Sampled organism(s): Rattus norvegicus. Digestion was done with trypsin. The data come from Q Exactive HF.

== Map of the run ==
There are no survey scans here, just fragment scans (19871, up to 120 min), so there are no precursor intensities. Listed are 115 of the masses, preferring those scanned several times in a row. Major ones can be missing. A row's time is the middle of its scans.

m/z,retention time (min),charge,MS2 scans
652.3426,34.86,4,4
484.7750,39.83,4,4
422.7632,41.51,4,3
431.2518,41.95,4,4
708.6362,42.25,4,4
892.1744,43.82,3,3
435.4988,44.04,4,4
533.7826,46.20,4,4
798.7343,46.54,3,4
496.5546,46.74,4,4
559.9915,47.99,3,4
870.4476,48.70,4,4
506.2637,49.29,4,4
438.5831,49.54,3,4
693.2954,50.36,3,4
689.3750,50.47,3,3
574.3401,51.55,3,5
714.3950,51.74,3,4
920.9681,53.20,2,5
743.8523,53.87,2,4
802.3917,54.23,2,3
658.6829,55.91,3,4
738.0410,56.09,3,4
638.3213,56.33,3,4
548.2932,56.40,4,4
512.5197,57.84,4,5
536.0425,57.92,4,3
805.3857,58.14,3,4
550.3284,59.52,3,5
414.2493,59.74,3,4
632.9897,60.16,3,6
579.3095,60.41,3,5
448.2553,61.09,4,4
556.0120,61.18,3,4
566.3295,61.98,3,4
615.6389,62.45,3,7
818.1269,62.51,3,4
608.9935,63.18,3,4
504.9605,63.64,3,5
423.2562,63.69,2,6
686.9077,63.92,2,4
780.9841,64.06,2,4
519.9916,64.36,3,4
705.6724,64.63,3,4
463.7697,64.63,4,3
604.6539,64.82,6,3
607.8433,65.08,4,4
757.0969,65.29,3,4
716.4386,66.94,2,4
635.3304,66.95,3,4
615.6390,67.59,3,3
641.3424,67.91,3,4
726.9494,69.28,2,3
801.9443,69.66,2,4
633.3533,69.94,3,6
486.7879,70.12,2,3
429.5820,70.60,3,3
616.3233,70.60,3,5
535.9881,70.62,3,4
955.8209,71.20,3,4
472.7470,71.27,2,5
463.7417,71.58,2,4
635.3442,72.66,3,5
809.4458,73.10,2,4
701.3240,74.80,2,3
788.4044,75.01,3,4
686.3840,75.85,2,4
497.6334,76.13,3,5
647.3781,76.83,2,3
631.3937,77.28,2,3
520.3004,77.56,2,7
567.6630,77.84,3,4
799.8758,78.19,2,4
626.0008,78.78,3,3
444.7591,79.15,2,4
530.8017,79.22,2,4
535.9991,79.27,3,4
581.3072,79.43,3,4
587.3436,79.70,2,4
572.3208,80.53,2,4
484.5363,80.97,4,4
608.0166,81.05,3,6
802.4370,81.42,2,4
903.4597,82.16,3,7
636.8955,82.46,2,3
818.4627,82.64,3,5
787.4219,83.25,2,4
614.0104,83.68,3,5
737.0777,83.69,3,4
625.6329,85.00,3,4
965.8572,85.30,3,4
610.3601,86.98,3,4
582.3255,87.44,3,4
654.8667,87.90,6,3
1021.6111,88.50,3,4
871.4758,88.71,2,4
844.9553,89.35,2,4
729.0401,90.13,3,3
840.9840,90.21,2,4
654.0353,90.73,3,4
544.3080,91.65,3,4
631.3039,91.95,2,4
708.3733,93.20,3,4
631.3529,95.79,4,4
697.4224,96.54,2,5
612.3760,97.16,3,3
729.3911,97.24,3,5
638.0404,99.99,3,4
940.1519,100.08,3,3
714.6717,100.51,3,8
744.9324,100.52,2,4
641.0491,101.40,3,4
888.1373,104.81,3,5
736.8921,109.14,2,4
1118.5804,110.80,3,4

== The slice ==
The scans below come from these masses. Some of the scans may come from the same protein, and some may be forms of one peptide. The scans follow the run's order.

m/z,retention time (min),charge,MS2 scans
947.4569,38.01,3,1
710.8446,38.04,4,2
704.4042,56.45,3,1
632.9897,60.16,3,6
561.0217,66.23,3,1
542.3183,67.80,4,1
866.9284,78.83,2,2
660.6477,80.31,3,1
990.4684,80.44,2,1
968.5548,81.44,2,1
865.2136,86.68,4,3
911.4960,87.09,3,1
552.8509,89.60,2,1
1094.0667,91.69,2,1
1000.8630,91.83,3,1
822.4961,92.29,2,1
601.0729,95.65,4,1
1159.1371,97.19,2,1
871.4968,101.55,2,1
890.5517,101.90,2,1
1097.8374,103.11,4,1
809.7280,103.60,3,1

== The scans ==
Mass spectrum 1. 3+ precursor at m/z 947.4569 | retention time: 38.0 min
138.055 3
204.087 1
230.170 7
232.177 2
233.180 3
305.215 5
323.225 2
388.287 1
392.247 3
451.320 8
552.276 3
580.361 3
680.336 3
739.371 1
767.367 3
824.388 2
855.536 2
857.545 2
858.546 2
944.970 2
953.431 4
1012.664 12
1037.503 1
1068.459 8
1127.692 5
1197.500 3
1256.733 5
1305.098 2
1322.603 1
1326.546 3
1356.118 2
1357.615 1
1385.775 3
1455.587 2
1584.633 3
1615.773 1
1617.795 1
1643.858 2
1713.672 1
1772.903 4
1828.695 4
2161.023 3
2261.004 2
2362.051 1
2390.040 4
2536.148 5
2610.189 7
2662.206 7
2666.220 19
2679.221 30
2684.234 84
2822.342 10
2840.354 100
Matches:
1) (+304.21)-SC(+57.02)QSGEDEEEEEDK(+304.21)EK(+304.21) (almost certain)
Source protein: Ryanodine receptor 3 (Ryr3, A0ABK0LPH6)
What each peak is: 305.215 = intact tag; 392.247 = b1; 451.320 = y1; 552.276 = b2; 580.361 = y2; 680.336 = b3; 739.371 = a4; 767.367 = b4; 824.388 = b5; 953.431 = b6; 1012.664 = y3; 1037.503 = y12 2+; 1068.459 = b7; 1127.692 = y4; 1197.500 = b8; 1256.733 = y5; 1326.546 = b9; 1385.775 = y6; 1455.587 = b10; 1584.633 = b11; 1643.858 = y8; 1713.672 = b12; 1772.903 = y9; 1828.695 = b13; 2161.023 = y13; 2261.004 = b14; 2362.051 = a15; 2390.040 = b15; 2840.354 = prec

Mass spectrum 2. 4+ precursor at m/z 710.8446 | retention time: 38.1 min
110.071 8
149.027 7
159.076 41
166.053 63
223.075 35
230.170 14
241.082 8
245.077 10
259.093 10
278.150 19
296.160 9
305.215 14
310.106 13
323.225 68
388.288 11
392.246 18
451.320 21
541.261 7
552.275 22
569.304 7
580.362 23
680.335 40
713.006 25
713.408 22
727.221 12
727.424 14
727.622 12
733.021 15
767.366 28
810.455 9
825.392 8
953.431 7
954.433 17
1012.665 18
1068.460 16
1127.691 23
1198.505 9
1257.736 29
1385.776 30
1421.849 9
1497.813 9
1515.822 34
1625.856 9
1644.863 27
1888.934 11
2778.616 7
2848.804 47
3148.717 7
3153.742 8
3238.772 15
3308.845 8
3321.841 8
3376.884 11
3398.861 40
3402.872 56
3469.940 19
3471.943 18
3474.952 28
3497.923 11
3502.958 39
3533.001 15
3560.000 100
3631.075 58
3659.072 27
The same neutral mass as scan 1, in a different charge state and at about the same time. Shared peaks include that scan's b4, b6, b7, y1, y2, y3, y4 and y6.
Matches:
1) (+304.21)-SC(+57.02)QSGEDEEEEEDK(+304.21)EK(+304.21) (almost certain)
Source protein: Ryanodine receptor 3 (Ryr3, A0ABK0LPH6)
What each peak is: 305.215 = intact tag; 392.246 = b1; 451.320 = y1; 552.275 = b2; 580.362 = y2; 680.335 = b3; 767.366 = b4; 953.431 = b6; 1012.665 = y3; 1068.460 = b7; 1127.691 = y4; 1385.776 = y6; 1625.856 = y8-H2O

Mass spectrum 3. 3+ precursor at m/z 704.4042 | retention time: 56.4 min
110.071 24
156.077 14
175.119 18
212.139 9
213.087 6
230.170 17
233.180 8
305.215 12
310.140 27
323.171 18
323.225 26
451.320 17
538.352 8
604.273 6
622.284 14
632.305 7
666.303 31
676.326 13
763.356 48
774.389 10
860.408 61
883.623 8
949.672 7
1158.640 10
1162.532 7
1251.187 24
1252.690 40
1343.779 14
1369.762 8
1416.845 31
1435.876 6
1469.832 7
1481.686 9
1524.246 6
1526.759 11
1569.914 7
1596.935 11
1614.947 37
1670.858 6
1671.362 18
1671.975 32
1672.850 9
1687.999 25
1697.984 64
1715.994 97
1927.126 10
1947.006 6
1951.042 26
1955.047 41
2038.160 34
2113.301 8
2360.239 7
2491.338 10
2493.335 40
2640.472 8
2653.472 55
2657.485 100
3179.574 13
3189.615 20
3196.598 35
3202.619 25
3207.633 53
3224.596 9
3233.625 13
Matches: no confident match

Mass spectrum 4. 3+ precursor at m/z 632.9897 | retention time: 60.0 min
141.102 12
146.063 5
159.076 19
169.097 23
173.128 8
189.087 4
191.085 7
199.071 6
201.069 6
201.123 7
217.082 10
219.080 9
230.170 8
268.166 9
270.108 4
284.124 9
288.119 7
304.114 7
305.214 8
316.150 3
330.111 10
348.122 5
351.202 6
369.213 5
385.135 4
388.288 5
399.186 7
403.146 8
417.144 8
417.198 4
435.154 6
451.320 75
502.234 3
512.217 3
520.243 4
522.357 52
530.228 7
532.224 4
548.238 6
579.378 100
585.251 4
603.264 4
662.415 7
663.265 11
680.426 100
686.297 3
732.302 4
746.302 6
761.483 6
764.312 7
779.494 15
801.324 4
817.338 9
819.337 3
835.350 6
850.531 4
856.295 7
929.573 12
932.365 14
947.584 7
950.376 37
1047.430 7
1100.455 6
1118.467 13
Matches:
1) MSESLDTADPAVTGAK(+304.21) (almost certain)
Source protein: Ras-related protein Rab-3A (Rab3a, P63012)
What each peak is: 141.102 = internal-PA-CO; 159.076 = internal-TG; 169.097 = internal-PA; 173.128 = internal-SL-CO; 189.087 = internal-SE-CO; 191.085 = a2; 199.071 = internal-SE-H2O; 201.069 = b2-H2O; 201.123 = internal-SL; 217.082 = internal-SE; 219.080 = b2; 268.166 = internal-PAV; 270.108 = internal-DTA-H2O; 284.124 = internal-ADP; 288.119 = internal-DTA; 304.114 = internal-SES; 305.214 = intact tag; 316.150 = internal-SLD; 330.111 = b3-H2O; 348.122 = b3; 369.213 = internal-PAVT; 403.146 = internal-DTAD; 417.144 = b4-H2O; 417.198 = internal-SESL; 435.154 = b4; 451.320 = y1; 520.243 = a5; 522.357 = y2; 530.228 = b5-H2O; 548.238 = b5; 579.378 = y3; 662.415 = y4-H2O; 663.265 = b6; 680.426 = y4; 746.302 = b7-H2O; 761.483 = y5-H2O; 764.312 = b7; 779.494 = y5; 817.338 = b8-H2O; 835.350 = b8; 850.531 = y6; 929.573 = y7-H2O; 932.365 = b9-H2O; 947.584 = y7; 950.376 = b9; 1047.430 = b10; 1100.455 = b11-H2O; 1118.467 = b11

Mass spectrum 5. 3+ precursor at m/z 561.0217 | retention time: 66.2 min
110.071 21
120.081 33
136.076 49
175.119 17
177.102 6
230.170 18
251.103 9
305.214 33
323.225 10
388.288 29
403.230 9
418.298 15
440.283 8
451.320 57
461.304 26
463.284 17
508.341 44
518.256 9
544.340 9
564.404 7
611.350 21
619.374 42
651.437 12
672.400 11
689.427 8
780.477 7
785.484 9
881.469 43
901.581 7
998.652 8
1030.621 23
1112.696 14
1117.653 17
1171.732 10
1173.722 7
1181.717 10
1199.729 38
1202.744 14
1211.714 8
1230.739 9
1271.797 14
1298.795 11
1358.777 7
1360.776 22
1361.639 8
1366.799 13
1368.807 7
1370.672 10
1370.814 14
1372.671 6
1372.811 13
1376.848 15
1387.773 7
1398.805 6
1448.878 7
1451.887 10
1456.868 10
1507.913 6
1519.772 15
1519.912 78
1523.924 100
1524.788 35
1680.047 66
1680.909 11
Matches:
1) (+304.21)-RVELVESLK(+304.21) (almost certain)
Source protein: Lipid droplet-regulating VLDL assembly factor AUP1 (Aup1, A1L134)
What each peak is: 305.214 = intact tag; 451.320 = y1; 564.404 = y2; 651.437 = y3; 672.400 = b3-NH3; 689.427 = b3; 780.477 = y4; 785.484 = b4-NH3; 901.581 = b5; 1030.621 = b6; 1117.653 = b7; 1202.744 = a8; 1230.739 = b8

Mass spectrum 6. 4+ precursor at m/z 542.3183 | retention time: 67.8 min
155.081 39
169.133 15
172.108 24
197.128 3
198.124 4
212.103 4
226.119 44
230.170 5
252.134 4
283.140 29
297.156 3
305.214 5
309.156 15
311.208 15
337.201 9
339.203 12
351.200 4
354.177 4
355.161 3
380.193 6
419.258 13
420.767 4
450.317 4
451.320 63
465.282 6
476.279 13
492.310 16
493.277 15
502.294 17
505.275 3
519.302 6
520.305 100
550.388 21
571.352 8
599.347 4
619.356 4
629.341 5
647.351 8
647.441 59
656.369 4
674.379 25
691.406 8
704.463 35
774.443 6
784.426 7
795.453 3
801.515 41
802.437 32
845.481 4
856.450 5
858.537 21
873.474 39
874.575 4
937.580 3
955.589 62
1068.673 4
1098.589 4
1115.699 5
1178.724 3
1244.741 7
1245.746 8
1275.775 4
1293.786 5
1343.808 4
Matches:
1) (+304.21)-GGTPGQAPGALPGPGPVK(+304.21) (almost certain)
Source protein: Dynactin subunit 1 (Dctn1, P28023)
What each peak is: 155.081 = internal-PG; 169.133 = internal-PV-CO; 197.128 = internal-PV; 212.103 = internal-GPG; 226.119 = internal-APG; 252.134 = internal-PGP; 283.140 = internal-PGQ; 297.156 = internal-QAP; 305.214 = intact tag; 309.156 = internal-PGPG; 339.203 = internal-PGAL; 351.200 = internal-PGPV; 354.177 = internal-PGQA; 419.258 = b2; 451.320 = y1; 492.310 = a3; 493.277 = internal-PGALPG; 502.294 = b3-H2O; 505.275 = internal-PGPGPV; 520.305 = b3; 550.388 = y2; 599.347 = b4-H2O; 647.441 = y3; 656.369 = b5-H2O; 674.379 = b5; 704.463 = y4; 774.443 = a6; 784.426 = b6-H2O; 801.515 = y5; 802.437 = b6; 845.481 = a7; 856.450 = b7-NH3; 858.537 = y6; 873.474 = b7; 955.589 = y7; 1068.673 = y8; 1098.589 = b10; 1293.786 = y11

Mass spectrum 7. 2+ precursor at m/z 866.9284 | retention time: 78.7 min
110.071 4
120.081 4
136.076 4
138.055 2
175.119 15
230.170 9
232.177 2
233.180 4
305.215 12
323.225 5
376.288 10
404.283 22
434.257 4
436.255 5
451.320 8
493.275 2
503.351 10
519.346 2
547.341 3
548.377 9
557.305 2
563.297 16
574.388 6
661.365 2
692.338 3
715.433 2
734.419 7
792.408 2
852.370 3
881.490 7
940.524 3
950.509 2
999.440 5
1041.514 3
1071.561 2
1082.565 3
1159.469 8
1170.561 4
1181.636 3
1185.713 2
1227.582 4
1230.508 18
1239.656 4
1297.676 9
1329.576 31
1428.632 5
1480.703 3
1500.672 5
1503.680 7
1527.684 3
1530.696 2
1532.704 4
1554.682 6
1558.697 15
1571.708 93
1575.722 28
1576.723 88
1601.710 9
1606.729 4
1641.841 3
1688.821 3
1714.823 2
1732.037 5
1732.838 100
Matches:
1) (+304.21)-VVAC(+57.02)FC(+57.02)EGMTVR (almost certain)
Source protein: Metabotropic glutamate receptor 5 (Grm5, P31424)
What each peak is: 120.081 = imm F; 175.119 = y1; 305.215 = intact tag; 376.288 = a1; 404.283 = b1; 503.351 = b2; 563.297 = y5; 574.388 = b3; 692.338 = y6; 734.419 = b4; 852.370 = y7; 881.490 = b5; 999.440 = y8; 1041.514 = b6; 1159.469 = y9; 1170.561 = b7; 1227.582 = b8; 1230.508 = y10; 1329.576 = y11
Probably co-isolated: (+304.21)-MGPAMGPALGAGIER/2 at m/z 866.46, with 493.275 = b2; 661.365 = b4; 792.408 = b5; 940.524 = y10; 1071.561 = y11; 1239.656 = y13

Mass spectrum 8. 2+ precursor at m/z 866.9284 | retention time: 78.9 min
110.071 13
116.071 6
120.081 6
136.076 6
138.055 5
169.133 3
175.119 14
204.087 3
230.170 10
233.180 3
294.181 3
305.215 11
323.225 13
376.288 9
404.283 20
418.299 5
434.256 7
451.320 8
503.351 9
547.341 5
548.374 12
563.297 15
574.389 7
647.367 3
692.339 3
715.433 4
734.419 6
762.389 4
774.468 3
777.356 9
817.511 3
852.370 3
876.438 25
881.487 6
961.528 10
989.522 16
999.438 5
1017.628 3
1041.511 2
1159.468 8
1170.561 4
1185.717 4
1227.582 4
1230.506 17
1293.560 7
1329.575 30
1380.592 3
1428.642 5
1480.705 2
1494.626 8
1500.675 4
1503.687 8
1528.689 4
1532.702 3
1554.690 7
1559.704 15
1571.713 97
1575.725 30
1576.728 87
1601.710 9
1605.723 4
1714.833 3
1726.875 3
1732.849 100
Same precursor as scan 7 and at about the same time. Recurring here: that scan's y1, y5, y6, y7, y8, y9, y10 and y11.
Matches:
1) (+304.21)-VVAC(+57.02)FC(+57.02)EGMTVR (almost certain)
Source protein: Metabotropic glutamate receptor 5 (Grm5, P31424)
What each peak is: 120.081 = imm F; 175.119 = y1; 305.215 = intact tag; 376.288 = a1; 404.283 = b1; 503.351 = b2; 563.297 = y5; 574.389 = b3; 692.339 = y6; 734.419 = b4; 852.370 = y7; 881.487 = b5; 999.438 = y8; 1041.511 = b6; 1159.468 = y9; 1170.561 = b7; 1227.582 = b8; 1230.506 = y10; 1329.575 = y11; 1732.849 = prec

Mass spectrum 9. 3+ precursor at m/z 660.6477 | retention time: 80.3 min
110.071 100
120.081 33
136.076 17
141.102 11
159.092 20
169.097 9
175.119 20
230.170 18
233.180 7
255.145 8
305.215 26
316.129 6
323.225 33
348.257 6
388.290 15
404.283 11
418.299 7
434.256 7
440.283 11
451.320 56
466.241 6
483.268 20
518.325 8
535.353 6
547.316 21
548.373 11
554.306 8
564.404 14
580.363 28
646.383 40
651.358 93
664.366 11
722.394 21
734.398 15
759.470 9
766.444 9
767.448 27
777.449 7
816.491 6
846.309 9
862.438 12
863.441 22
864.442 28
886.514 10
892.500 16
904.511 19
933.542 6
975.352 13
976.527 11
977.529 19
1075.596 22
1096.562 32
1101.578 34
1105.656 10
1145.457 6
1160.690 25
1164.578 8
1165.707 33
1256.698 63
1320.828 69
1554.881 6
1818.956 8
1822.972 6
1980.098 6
Matches:
1) MDGW(+15.99)GGPEELGLAPAPNPR (about even)
2) M(+15.99)DGWGGPEELGLAPAPNPR (about even)
3) MDGWGGP(+15.99)EELGLAPAPNPR (less likely)
The peaks do not settle the modification site.
Source protein: Shisa family member 7 (Shisa7, D3ZPJ0)
What each peak is (top candidate): 159.092 = imm W; 175.119 = y1; 255.145 = y2-NH3; 466.241 = y4-NH3; 483.268 = y4; 554.306 = y5; 651.358 = y6; 722.394 = y7; 846.309 = b8; 892.500 = y9; 975.352 = b9; 1145.457 = b11

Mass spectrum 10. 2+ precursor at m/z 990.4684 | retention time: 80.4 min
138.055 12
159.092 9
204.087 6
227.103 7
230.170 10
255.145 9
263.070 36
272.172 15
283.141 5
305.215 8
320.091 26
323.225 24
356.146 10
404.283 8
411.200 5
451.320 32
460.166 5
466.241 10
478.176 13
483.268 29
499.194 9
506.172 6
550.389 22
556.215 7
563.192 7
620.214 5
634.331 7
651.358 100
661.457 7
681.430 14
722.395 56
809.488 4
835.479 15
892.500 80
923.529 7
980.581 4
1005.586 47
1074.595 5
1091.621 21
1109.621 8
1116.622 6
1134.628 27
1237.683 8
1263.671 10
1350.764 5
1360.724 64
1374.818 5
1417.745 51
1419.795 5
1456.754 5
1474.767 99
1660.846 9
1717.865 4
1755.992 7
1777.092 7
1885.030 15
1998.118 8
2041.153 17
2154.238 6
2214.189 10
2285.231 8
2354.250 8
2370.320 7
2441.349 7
Matches:
1) M(+15.99)DGWGGPEELGLAPAPNPR (almost certain)
Source protein: Shisa family member 7 (Shisa7, D3ZPJ0)
What each peak is: 159.092 = imm W; 227.103 = internal-PE; 255.145 = y2-NH3; 263.070 = b2; 272.172 = y2; 283.141 = internal-APN; 320.091 = b3; 356.146 = internal-PEE; 466.241 = y4-NH3; 478.176 = a4; 483.268 = y4; 499.194 = b5-CH4SO; 506.172 = b4; 556.215 = b6-CH4SO; 563.192 = b5; 620.214 = b6; 634.331 = y6-NH3; 651.358 = y6; 722.395 = y7; 835.479 = y8; 892.500 = y9; 1005.586 = y10; 1116.622 = y11-H2O; 1134.628 = y11; 1263.671 = y12; 1360.724 = y13; 1417.745 = y14; 1456.754 = y15-H2O; 1474.767 = y15; 1660.846 = y16; 1717.865 = y17

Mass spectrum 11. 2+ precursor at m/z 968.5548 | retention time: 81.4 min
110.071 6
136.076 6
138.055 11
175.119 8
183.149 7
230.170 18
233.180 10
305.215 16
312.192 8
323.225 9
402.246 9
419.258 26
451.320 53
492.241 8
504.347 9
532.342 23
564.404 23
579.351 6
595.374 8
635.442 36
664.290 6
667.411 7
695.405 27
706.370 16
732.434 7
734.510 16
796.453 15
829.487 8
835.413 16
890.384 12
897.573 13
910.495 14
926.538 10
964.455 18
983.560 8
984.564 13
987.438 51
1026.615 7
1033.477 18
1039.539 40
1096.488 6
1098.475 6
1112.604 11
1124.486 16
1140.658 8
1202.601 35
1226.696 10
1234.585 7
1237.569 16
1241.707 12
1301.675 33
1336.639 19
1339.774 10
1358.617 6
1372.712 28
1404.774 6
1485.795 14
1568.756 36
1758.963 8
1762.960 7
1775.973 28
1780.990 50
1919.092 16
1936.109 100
Matches:
1) (+304.21)-NLYTNEYVAIK(+304.21) (almost certain)
Source protein: Casein kinase I isoform gamma-3 (Csnk1g3, Q62763) (or a close relative)
What each peak is: 136.076 = imm Y; 305.215 = intact tag; 419.258 = b1; 451.320 = y1; 504.347 = a2; 532.342 = b2; 564.404 = y2; 635.442 = y3; 667.411 = a3; 695.405 = b3; 734.510 = y4; 796.453 = b4; 897.573 = y5; 910.495 = b5; 1026.615 = y6; 1039.539 = b6; 1140.658 = y7; 1202.601 = b7; 1241.707 = y8; 1301.675 = b8; 1372.712 = b9; 1404.774 = y9; 1485.795 = b10; 1936.109 = prec

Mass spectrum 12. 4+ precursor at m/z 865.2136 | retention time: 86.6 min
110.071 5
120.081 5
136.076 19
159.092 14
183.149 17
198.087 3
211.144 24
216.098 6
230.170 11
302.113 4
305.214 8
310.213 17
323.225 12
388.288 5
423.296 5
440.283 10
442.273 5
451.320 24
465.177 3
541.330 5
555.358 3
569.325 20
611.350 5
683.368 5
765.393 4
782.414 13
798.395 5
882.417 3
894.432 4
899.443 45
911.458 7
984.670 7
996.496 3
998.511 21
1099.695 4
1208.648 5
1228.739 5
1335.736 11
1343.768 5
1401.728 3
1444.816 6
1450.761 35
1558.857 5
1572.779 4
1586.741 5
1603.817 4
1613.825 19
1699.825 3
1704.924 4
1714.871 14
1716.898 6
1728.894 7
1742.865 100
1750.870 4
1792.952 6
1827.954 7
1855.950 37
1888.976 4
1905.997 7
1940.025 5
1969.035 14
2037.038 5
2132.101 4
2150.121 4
Matches:
1) (+304.21)-TYNTDVPLVLMNSFNTDEDTK(+304.21)K(+304.21) (almost certain)
Source protein: UTP--glucose-1-phosphate uridylyltransferase (Ugp2, A0A9K3Y8H8)
What each peak is: 120.081 = imm F; 136.076 = imm Y; 305.214 = intact tag; 310.213 = internal-VPL; 423.296 = internal-PLVL; 451.320 = y1; 541.330 = a2; 569.325 = b2; 683.368 = b3; 882.417 = b5-NH3; 899.443 = b5; 984.670 = y3; 998.511 = b6; 1099.695 = y4; 1208.648 = b8; 1228.739 = y5; 1343.768 = y6; 1444.816 = y7; 1558.857 = y8; 1792.952 = y10; 1888.976 = y11-H2O

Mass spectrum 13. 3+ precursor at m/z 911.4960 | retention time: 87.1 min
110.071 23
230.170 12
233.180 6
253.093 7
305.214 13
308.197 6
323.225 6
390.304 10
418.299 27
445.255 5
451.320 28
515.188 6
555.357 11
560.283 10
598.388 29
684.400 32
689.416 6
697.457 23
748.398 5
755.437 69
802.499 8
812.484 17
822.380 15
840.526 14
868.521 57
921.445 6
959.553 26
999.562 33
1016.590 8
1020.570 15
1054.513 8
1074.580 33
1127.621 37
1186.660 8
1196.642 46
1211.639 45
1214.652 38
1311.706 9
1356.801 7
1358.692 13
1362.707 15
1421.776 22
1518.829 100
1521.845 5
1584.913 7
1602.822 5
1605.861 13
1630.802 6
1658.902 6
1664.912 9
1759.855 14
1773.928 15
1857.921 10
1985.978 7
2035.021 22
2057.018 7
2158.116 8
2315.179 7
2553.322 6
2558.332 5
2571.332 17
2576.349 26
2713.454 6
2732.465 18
Matches:
1) (+304.21)-IHEAIMQSPPIHDFDVFK(+304.21) (almost certain)
Source protein: Damage-control phosphatase ARMT1 (Armt1, Q6AYT5)
What each peak is: 110.071 = imm H; 253.093 = internal-HD; 305.214 = intact tag; 308.197 = internal-PPI; 390.304 = a1; 418.299 = b1; 445.255 = internal-PPIH; 451.320 = y1; 515.188 = internal-HDFD; 555.357 = b2; 560.283 = internal-PPIHD; 598.388 = y2; 684.400 = b3; 697.457 = y3; 755.437 = b4; 812.484 = y4; 840.526 = a5; 868.521 = b5; 959.553 = y5; 999.562 = b6; 1074.580 = y6; 1127.621 = b7; 1186.660 = a8; 1196.642 = b8-H2O; 1211.639 = y7; 1214.652 = b8; 1311.706 = b9; 1421.776 = y9; 1518.829 = y10; 1521.845 = b11; 1605.861 = y11; 1658.902 = b12; 1773.928 = b13; 2315.179 = y17; 2732.465 = prec

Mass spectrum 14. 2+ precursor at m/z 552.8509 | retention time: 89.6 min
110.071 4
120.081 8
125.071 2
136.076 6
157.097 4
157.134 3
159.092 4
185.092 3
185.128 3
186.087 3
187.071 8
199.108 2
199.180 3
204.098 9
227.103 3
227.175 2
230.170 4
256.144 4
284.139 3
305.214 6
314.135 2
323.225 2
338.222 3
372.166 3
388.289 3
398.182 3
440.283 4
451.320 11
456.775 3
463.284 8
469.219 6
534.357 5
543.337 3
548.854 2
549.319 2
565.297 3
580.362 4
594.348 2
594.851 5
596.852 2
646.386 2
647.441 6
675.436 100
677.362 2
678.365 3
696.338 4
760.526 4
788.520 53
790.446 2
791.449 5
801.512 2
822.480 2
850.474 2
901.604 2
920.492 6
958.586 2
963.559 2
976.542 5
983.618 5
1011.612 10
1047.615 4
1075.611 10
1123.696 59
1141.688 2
Matches:
1) (+304.21)-GTVIIIAN (highly likely)
Source protein: UTP--glucose-1-phosphate uridylyltransferase (Ugp2, A0A9K3Y8H8)
What each peak is: 157.134 = internal-IA-CO; 185.128 = internal-IA; 186.087 = y2-H2O; 187.071 = y2-NH3; 199.180 = internal-II-CO; 204.098 = y2; 227.175 = internal-II; 305.214 = intact tag; 463.284 = b2; 534.357 = a3; 647.441 = a4; 675.436 = b4; 760.526 = a5; 788.520 = b5; 901.604 = b6

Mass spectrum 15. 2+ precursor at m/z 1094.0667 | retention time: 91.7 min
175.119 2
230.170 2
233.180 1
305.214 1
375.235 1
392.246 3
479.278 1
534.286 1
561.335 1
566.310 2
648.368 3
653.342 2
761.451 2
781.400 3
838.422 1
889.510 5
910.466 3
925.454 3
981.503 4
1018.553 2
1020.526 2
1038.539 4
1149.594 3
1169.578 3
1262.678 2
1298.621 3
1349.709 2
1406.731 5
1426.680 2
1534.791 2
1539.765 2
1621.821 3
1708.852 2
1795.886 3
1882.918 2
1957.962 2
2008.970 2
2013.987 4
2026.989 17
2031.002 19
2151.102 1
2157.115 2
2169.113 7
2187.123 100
Matches:
1) (+304.21)-SSSSQGSLMEQISSVVTR (almost certain)
Source protein: Metabotropic glutamate receptor 5 (Grm5, P31424)
What each peak is: 175.119 = y1; 305.214 = intact tag; 375.235 = y3; 392.246 = b1; 479.278 = b2; 561.335 = y5; 566.310 = b3; 648.368 = y6; 653.342 = b4; 761.451 = y7; 781.400 = b5; 838.422 = b6; 889.510 = y8; 925.454 = b7; 1018.553 = y9; 1020.526 = b8-H2O; 1038.539 = b8; 1149.594 = y10; 1169.578 = b9; 1262.678 = y11; 1298.621 = b10; 1349.709 = y12; 1406.731 = y13; 1426.680 = b11; 1534.791 = y14; 1539.765 = b12; 1621.821 = y15; 1708.852 = y16; 1795.886 = y17; 2187.123 = prec

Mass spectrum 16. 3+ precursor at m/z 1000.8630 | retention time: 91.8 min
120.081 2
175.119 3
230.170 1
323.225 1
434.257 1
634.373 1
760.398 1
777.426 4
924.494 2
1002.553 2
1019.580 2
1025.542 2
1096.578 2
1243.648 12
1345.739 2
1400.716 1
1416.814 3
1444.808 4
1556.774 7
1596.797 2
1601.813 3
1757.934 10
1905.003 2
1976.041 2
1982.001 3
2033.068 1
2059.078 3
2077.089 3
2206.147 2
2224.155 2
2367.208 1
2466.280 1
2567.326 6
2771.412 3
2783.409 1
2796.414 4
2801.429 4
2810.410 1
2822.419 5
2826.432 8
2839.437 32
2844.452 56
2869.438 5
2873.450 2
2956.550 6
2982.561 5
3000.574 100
Matches:
1) (+304.21)-ETVTQRPGATVPTDFATFPSSAFLR (almost certain)
Source protein: Dynactin subunit 1 (Dctn1, P28023)
What each peak is: 120.081 = imm F; 175.119 = y1; 434.257 = b1; 634.373 = b3; 760.398 = y7-NH3; 777.426 = y7; 924.494 = y8; 1002.553 = b6-NH3; 1019.580 = b6; 1025.542 = y9; 1096.578 = y10; 1243.648 = y11; 1345.739 = b10; 1416.814 = a11; 1444.808 = b11; 1556.774 = y14; 1757.934 = b14; 1905.003 = b15; 1976.041 = b16; 1982.001 = y19; 2059.078 = b17-H2O; 2077.089 = b17; 2206.147 = b18-H2O; 2224.155 = b18; 2367.208 = y22; 2466.280 = y23; 2567.326 = y24; 3000.574 = prec

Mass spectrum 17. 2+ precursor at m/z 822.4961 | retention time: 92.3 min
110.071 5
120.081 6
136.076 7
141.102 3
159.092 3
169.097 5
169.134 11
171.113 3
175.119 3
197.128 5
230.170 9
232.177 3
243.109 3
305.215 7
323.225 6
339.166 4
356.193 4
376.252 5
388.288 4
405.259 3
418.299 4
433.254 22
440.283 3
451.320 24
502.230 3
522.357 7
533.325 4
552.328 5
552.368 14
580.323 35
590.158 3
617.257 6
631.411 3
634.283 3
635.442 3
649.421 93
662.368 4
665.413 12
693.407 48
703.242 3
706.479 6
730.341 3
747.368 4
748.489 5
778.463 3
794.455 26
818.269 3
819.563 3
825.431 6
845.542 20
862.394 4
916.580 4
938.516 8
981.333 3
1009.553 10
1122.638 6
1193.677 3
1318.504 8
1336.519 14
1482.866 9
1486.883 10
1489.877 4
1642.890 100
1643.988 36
Matches:
1) (+304.21)-LDEYIAIAK(+304.21) (highly likely)
Source protein: REST corepressor 1 (Predicted), isoform CRA_b (Rcor1_predicted, A6KBP7)
What each peak is: 136.076 = imm Y; 305.215 = intact tag; 418.299 = b1; 451.320 = y1; 522.357 = y2; 533.325 = b2; 635.442 = y3; 662.368 = b3; 706.479 = y4; 819.563 = y5; 825.431 = b4; 938.516 = b5; 1009.553 = b6; 1122.638 = b7; 1193.677 = b8; 1643.988 = prec

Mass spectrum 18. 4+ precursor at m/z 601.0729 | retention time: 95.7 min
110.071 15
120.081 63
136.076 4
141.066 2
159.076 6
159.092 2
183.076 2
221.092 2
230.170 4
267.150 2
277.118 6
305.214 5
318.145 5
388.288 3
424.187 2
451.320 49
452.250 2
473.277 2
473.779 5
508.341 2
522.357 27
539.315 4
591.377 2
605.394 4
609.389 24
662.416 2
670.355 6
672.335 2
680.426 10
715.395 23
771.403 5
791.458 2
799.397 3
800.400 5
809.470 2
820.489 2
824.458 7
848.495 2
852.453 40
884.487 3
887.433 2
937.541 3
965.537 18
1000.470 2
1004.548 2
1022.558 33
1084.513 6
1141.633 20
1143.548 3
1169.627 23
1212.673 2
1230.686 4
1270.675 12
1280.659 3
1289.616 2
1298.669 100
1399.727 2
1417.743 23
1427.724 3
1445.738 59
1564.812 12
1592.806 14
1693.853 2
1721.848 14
Matches:
1) (+304.21)-Q(-17.03)LADHLGFEFFEASAK(+304.21) (more likely than not)
Source protein: Ras-related protein Rab-3A (Rab3a, P63012), if the peptide is right
What each peak is: 110.071 = imm H; 120.081 = imm F; 141.066 = internal-AS-H2O; 159.076 = internal-AS; 277.118 = internal-FE; 305.214 = intact tag; 424.187 = internal-FEF; 451.320 = y1; 522.357 = y2; 591.377 = y3-H2O; 609.389 = y3; 662.416 = y4-H2O; 680.426 = y4; 715.395 = b4; 791.458 = y5-H2O; 809.470 = y5; 824.458 = a5; 852.453 = b5; 937.541 = a6; 965.537 = b6; 1004.548 = b7-H2O; 1022.558 = b7; 1141.633 = a8; 1169.627 = b8; 1270.675 = a9; 1280.659 = b9-H2O; 1298.669 = b9; 1417.743 = a10; 1427.724 = b10-H2O; 1445.738 = b10; 1564.812 = a11; 1592.806 = b11; 1693.853 = a12; 1721.848 = b12

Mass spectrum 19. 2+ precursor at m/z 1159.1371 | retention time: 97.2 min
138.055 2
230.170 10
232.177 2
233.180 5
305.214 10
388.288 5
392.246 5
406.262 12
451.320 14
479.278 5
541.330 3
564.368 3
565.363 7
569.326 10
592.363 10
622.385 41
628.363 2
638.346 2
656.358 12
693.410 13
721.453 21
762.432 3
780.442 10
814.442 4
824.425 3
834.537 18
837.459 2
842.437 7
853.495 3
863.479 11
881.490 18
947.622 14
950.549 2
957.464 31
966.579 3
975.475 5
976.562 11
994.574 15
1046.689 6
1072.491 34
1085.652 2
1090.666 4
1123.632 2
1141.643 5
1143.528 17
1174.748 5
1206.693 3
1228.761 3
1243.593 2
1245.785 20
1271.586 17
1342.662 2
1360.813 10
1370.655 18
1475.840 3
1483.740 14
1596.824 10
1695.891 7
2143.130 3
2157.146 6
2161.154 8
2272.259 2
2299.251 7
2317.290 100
Matches:
1) (+304.21)-TYSWDN(+0.98)AQVLLVGNK(+304.21) (more likely than not)
2) (+304.21)-TYSWDN(+0.98)AQVILVGNK(+304.21) (less likely)
I/L variants: identical fragment masses.
Source protein: Ras-related protein Rab-3A (Rab3a, P63012) (or a close relative)
What each peak is (top candidate): 305.214 = intact tag; 406.262 = b1; 451.320 = y1; 541.330 = a2; 565.363 = y2; 569.326 = b2; 622.385 = y3; 628.363 = a3; 638.346 = b3-H2O; 656.358 = b3; 721.453 = y4; 814.442 = a4; 824.425 = b4-H2O; 834.537 = y5; 842.437 = b4; 947.622 = y6; 957.464 = b5; 1046.689 = y7; 1072.491 = b6; 1143.528 = b7; 1174.748 = y8; 1228.761 = y9-NH3; 1243.593 = a8; 1245.785 = y9; 1271.586 = b8; 1342.662 = a9; 1360.813 = y10; 1370.655 = b9; 1475.840 = y11; 1483.740 = b10; 1596.824 = b11; 1695.891 = b12

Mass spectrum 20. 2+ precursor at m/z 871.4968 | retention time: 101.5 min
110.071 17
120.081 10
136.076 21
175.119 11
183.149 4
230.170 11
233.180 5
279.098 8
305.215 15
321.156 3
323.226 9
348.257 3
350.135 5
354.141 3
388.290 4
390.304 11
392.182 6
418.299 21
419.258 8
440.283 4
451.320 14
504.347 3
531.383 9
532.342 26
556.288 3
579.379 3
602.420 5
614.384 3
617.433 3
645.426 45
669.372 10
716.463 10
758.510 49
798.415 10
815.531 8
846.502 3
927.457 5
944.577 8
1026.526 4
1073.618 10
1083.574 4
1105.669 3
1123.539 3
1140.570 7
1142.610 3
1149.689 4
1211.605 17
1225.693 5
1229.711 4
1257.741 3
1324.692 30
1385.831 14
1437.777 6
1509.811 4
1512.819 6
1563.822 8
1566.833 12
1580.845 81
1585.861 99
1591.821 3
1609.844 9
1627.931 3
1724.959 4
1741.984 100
Matches:
1) (+304.21)-IIANVEEIAFYR (almost certain)
Source protein: ATP-binding cassette sub-family D member 2 (Abcd2, Q9QY44)
What each peak is: 120.081 = imm F; 136.076 = imm Y; 175.119 = y1; 305.215 = intact tag; 321.156 = y2-NH3; 390.304 = a1; 418.299 = b1; 531.383 = b2; 556.288 = y4; 602.420 = b3; 669.372 = y5; 716.463 = b4; 798.415 = y6; 815.531 = b5; 927.457 = y7; 944.577 = b6; 1026.526 = y8; 1073.618 = b7; 1123.539 = y9-NH3; 1140.570 = y9; 1211.605 = y10; 1257.741 = b9; 1324.692 = y11; 1741.984 = prec

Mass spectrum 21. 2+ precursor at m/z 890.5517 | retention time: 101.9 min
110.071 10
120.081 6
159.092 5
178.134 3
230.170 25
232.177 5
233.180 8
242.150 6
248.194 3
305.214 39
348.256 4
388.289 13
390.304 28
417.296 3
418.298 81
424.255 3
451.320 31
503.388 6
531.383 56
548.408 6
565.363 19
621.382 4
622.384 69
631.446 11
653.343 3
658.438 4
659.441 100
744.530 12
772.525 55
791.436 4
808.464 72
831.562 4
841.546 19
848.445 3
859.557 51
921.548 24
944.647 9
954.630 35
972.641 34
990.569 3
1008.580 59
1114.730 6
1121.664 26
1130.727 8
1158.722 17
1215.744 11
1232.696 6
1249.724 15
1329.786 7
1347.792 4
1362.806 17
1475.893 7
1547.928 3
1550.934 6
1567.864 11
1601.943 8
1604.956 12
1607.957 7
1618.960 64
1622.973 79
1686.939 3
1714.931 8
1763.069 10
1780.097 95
Matches:
1) (+304.21)-LLQISLWGNK(+304.21) (almost certain)
Source protein: Damage-control phosphatase ARMT1 (Armt1, Q6AYT5)
What each peak is: 159.092 = imm W; 242.150 = internal-LQ; 305.214 = intact tag; 390.304 = a1; 418.298 = b1; 451.320 = y1; 503.388 = a2; 531.383 = b2; 565.363 = y2; 622.384 = y3; 631.446 = a3; 659.441 = b3; 744.530 = a4; 772.525 = b4; 791.436 = y4-NH3; 808.464 = y4; 831.562 = a5; 841.546 = b5-H2O; 859.557 = b5; 921.548 = y5; 944.647 = a6; 954.630 = b6-H2O; 972.641 = b6; 990.569 = y6-H2O; 1008.580 = y6; 1121.664 = y7; 1130.727 = a7; 1158.722 = b7; 1215.744 = b8; 1232.696 = y8-NH3; 1249.724 = y8; 1329.786 = b9; 1362.806 = y9; 1780.097 = prec

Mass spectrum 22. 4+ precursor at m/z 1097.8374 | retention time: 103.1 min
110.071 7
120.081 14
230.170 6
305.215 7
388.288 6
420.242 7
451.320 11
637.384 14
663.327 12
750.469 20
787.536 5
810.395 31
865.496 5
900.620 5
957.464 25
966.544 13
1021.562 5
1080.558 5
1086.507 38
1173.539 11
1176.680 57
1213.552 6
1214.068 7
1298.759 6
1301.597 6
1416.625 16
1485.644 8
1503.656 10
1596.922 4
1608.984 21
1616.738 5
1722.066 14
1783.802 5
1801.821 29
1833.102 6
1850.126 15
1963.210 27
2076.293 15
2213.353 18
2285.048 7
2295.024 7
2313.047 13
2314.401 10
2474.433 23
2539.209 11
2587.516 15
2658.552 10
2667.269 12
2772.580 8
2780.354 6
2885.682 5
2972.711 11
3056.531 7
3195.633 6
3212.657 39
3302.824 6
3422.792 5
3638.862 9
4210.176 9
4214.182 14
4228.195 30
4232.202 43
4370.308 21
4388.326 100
Matches:
1) (+304.21)-DENFFESQDSINALC(+57.02)THLLQLK(+304.21)PITDLGEK(+304.21) (almost certain)
Source protein: Damage-control phosphatase ARMT1 (Armt1, Q6AYT5)
What each peak is: 110.071 = imm H; 120.081 = imm F; 305.215 = intact tag; 420.242 = b1; 451.320 = y1; 637.384 = y3; 663.327 = b3; 750.469 = y4; 787.536 = internal-LQLK(+304.21); 810.395 = b4; 865.496 = y5; 957.464 = b5; 966.544 = y6; 1086.507 = b6; 1173.539 = b7; 1176.680 = y8; 1301.597 = b8; 1416.625 = b9; 1485.644 = b10-H2O; 1503.656 = b10; 1608.984 = y9; 1616.738 = b11; 1722.066 = y10; 1783.802 = b13-H2O; 1801.821 = b13; 1833.102 = y11-NH3; 1850.126 = y11; 1963.210 = y12; 2076.293 = y13; 2213.353 = y14; 2285.048 = a17; 2295.024 = b17-H2O; 2313.047 = b17; 2314.401 = y15; 2474.433 = y16; 2539.209 = b19; 2587.516 = y17; 2658.552 = y18; 2667.269 = b20; 2772.580 = y19; 2780.354 = b21; 2885.682 = y20; 2972.711 = y21; 3195.633 = b22-NH3; 3212.657 = b22; 3302.824 = y24; 3422.792 = b24; 3638.862 = b26; 4388.326 = prec

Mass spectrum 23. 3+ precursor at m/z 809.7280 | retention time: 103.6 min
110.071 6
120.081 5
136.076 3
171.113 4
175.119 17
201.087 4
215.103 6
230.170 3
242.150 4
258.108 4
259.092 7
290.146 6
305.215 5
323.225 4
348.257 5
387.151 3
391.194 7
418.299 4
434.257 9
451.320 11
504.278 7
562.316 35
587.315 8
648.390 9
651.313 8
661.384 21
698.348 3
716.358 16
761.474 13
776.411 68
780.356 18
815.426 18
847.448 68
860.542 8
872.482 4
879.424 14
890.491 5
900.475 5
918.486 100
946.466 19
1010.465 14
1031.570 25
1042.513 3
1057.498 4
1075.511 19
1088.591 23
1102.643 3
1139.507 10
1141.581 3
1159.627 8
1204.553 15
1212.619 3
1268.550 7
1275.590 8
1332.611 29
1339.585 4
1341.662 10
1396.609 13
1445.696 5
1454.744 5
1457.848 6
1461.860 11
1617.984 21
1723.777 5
Matches:
1) (+304.21)-EQVDAALGAEEMVEM(+15.99)LTDR (almost certain)
Source protein: Dynactin subunit 1 (Dctn1, P28023)
What each peak is: 171.113 = internal-LG; 175.119 = y1; 201.087 = internal-AE; 215.103 = internal-VD; 242.150 = internal-ALG; 258.108 = internal-DAA; 259.092 = internal-EE; 290.146 = y2; 305.215 = intact tag; 387.151 = internal-GAEE; 391.194 = y3; 434.257 = b1; 504.278 = y4; 562.316 = b2; 587.315 = y5-CH4SO; 651.313 = y5; 661.384 = b3; 716.358 = y6-CH4SO; 776.411 = b4; 780.356 = y6; 815.426 = y7-CH4SO; 847.448 = b5; 879.424 = y7; 890.491 = a6; 900.475 = b6-H2O; 918.486 = b6; 946.466 = y8-CH4SO; 1010.465 = y8; 1031.570 = b7; 1075.511 = y9-CH4SO; 1088.591 = b8; 1139.507 = y9; 1159.627 = b9; 1204.553 = y10-CH4SO; 1268.550 = y10; 1275.590 = y11-CH4SO; 1332.611 = y12-CH4SO; 1339.585 = y11; 1396.609 = y12; 1445.696 = y13-CH4SO

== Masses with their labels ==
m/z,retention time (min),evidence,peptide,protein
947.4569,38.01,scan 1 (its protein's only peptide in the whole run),(+304.21)-SC(+57.02)QSGEDEEEEEDK(+304.21)EK(+304.21),Ryr3 (rests on one peptide)
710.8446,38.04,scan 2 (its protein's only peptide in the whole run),(+304.21)-SC(+57.02)QSGEDEEEEEDK(+304.21)EK(+304.21),Ryr3 (rests on one peptide)
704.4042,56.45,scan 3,unlabelled,-
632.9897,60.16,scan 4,MSESLDTADPAVTGAK(+304.21),Rab3a
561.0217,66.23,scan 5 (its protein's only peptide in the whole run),(+304.21)-RVELVESLK(+304.21),Aup1 (rests on one peptide)
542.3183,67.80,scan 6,(+304.21)-GGTPGQAPGALPGPGPVK(+304.21),Dctn1
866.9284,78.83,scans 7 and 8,(+304.21)-VVAC(+57.02)FC(+57.02)EGMTVR,Grm5
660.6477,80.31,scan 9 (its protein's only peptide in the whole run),MDGW(+15.99)GGPEELGLAPAPNPR (site uncertain),Shisa7 (rests on one peptide)
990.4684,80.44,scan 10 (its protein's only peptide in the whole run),M(+15.99)DGWGGPEELGLAPAPNPR,Shisa7 (rests on one peptide)
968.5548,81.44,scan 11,(+304.21)-NLYTNEYVAIK(+304.21),Csnk1g3 (or a close relative)
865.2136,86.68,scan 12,(+304.21)-TYNTDVPLVLMNSFNTDEDTK(+304.21)K(+304.21),Ugp2
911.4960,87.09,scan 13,(+304.21)-IHEAIMQSPPIHDFDVFK(+304.21),Armt1
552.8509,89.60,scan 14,(+304.21)-GTVIIIAN,Ugp2
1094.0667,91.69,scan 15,(+304.21)-SSSSQGSLMEQISSVVTR,Grm5
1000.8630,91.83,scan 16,(+304.21)-ETVTQRPGATVPTDFATFPSSAFLR,Dctn1
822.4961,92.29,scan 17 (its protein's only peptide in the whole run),(+304.21)-LDEYIAIAK(+304.21),"REST corepressor 1 (Predicted), isoform CRA_b (A6KBP7) (rests on one peptide)"
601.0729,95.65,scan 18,(+304.21)-Q(-17.03)LADHLGFEFFEASAK(+304.21) (uncertain),"Rab3a, if the peptide is right"
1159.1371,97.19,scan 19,(+304.21)-TYSWDN(+0.98)AQVLLVGNK(+304.21) (I or L uncertain),Rab3a (or a close relative)
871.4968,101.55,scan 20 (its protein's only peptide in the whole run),(+304.21)-IIANVEEIAFYR,Abcd2 (rests on one peptide)
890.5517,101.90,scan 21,(+304.21)-LLQISLWGNK(+304.21),Armt1
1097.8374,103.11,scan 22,(+304.21)-DENFFESQDSINALC(+57.02)THLLQLK(+304.21)PITDLGEK(+304.21),Armt1
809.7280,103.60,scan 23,(+304.21)-EQVDAALGAEEMVEM(+15.99)LTDR,Dctn1

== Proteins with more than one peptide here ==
- Scans 4 and 19: 2 peptides of Ras-related protein Rab-3A (Rab3a, P63012). These scans cover residues 122-136 and 187-202 of its 220 residues. 1 of the peptides could also come from a close relative. Scan 18 may belong here too.
- Scans 6, 16 and 23: 3 peptides of Dynactin subunit 1 (Dctn1, P28023). These scans cover residues 427-445, 1070-1087 and 1211-1235 of its 1280 residues.
- Scans 7, 8 and 15: 2 peptides of Metabotropic glutamate receptor 5 (Grm5, P31424). These scans cover residues 272-283 and 1046-1063 of its 1203 residues.
- Scans 12 and 14: 2 peptides of UTP--glucose-1-phosphate uridylyltransferase (Ugp2, A0A9K3Y8H8). These scans cover residues 152-173 and 474-481 of its 508 residues.
- Scans 13, 21 and 22: 3 peptides of Damage-control phosphatase ARMT1 (Armt1, Q6AYT5). These scans cover residues 124-141, 145-174 and 183-192 of its 439 residues.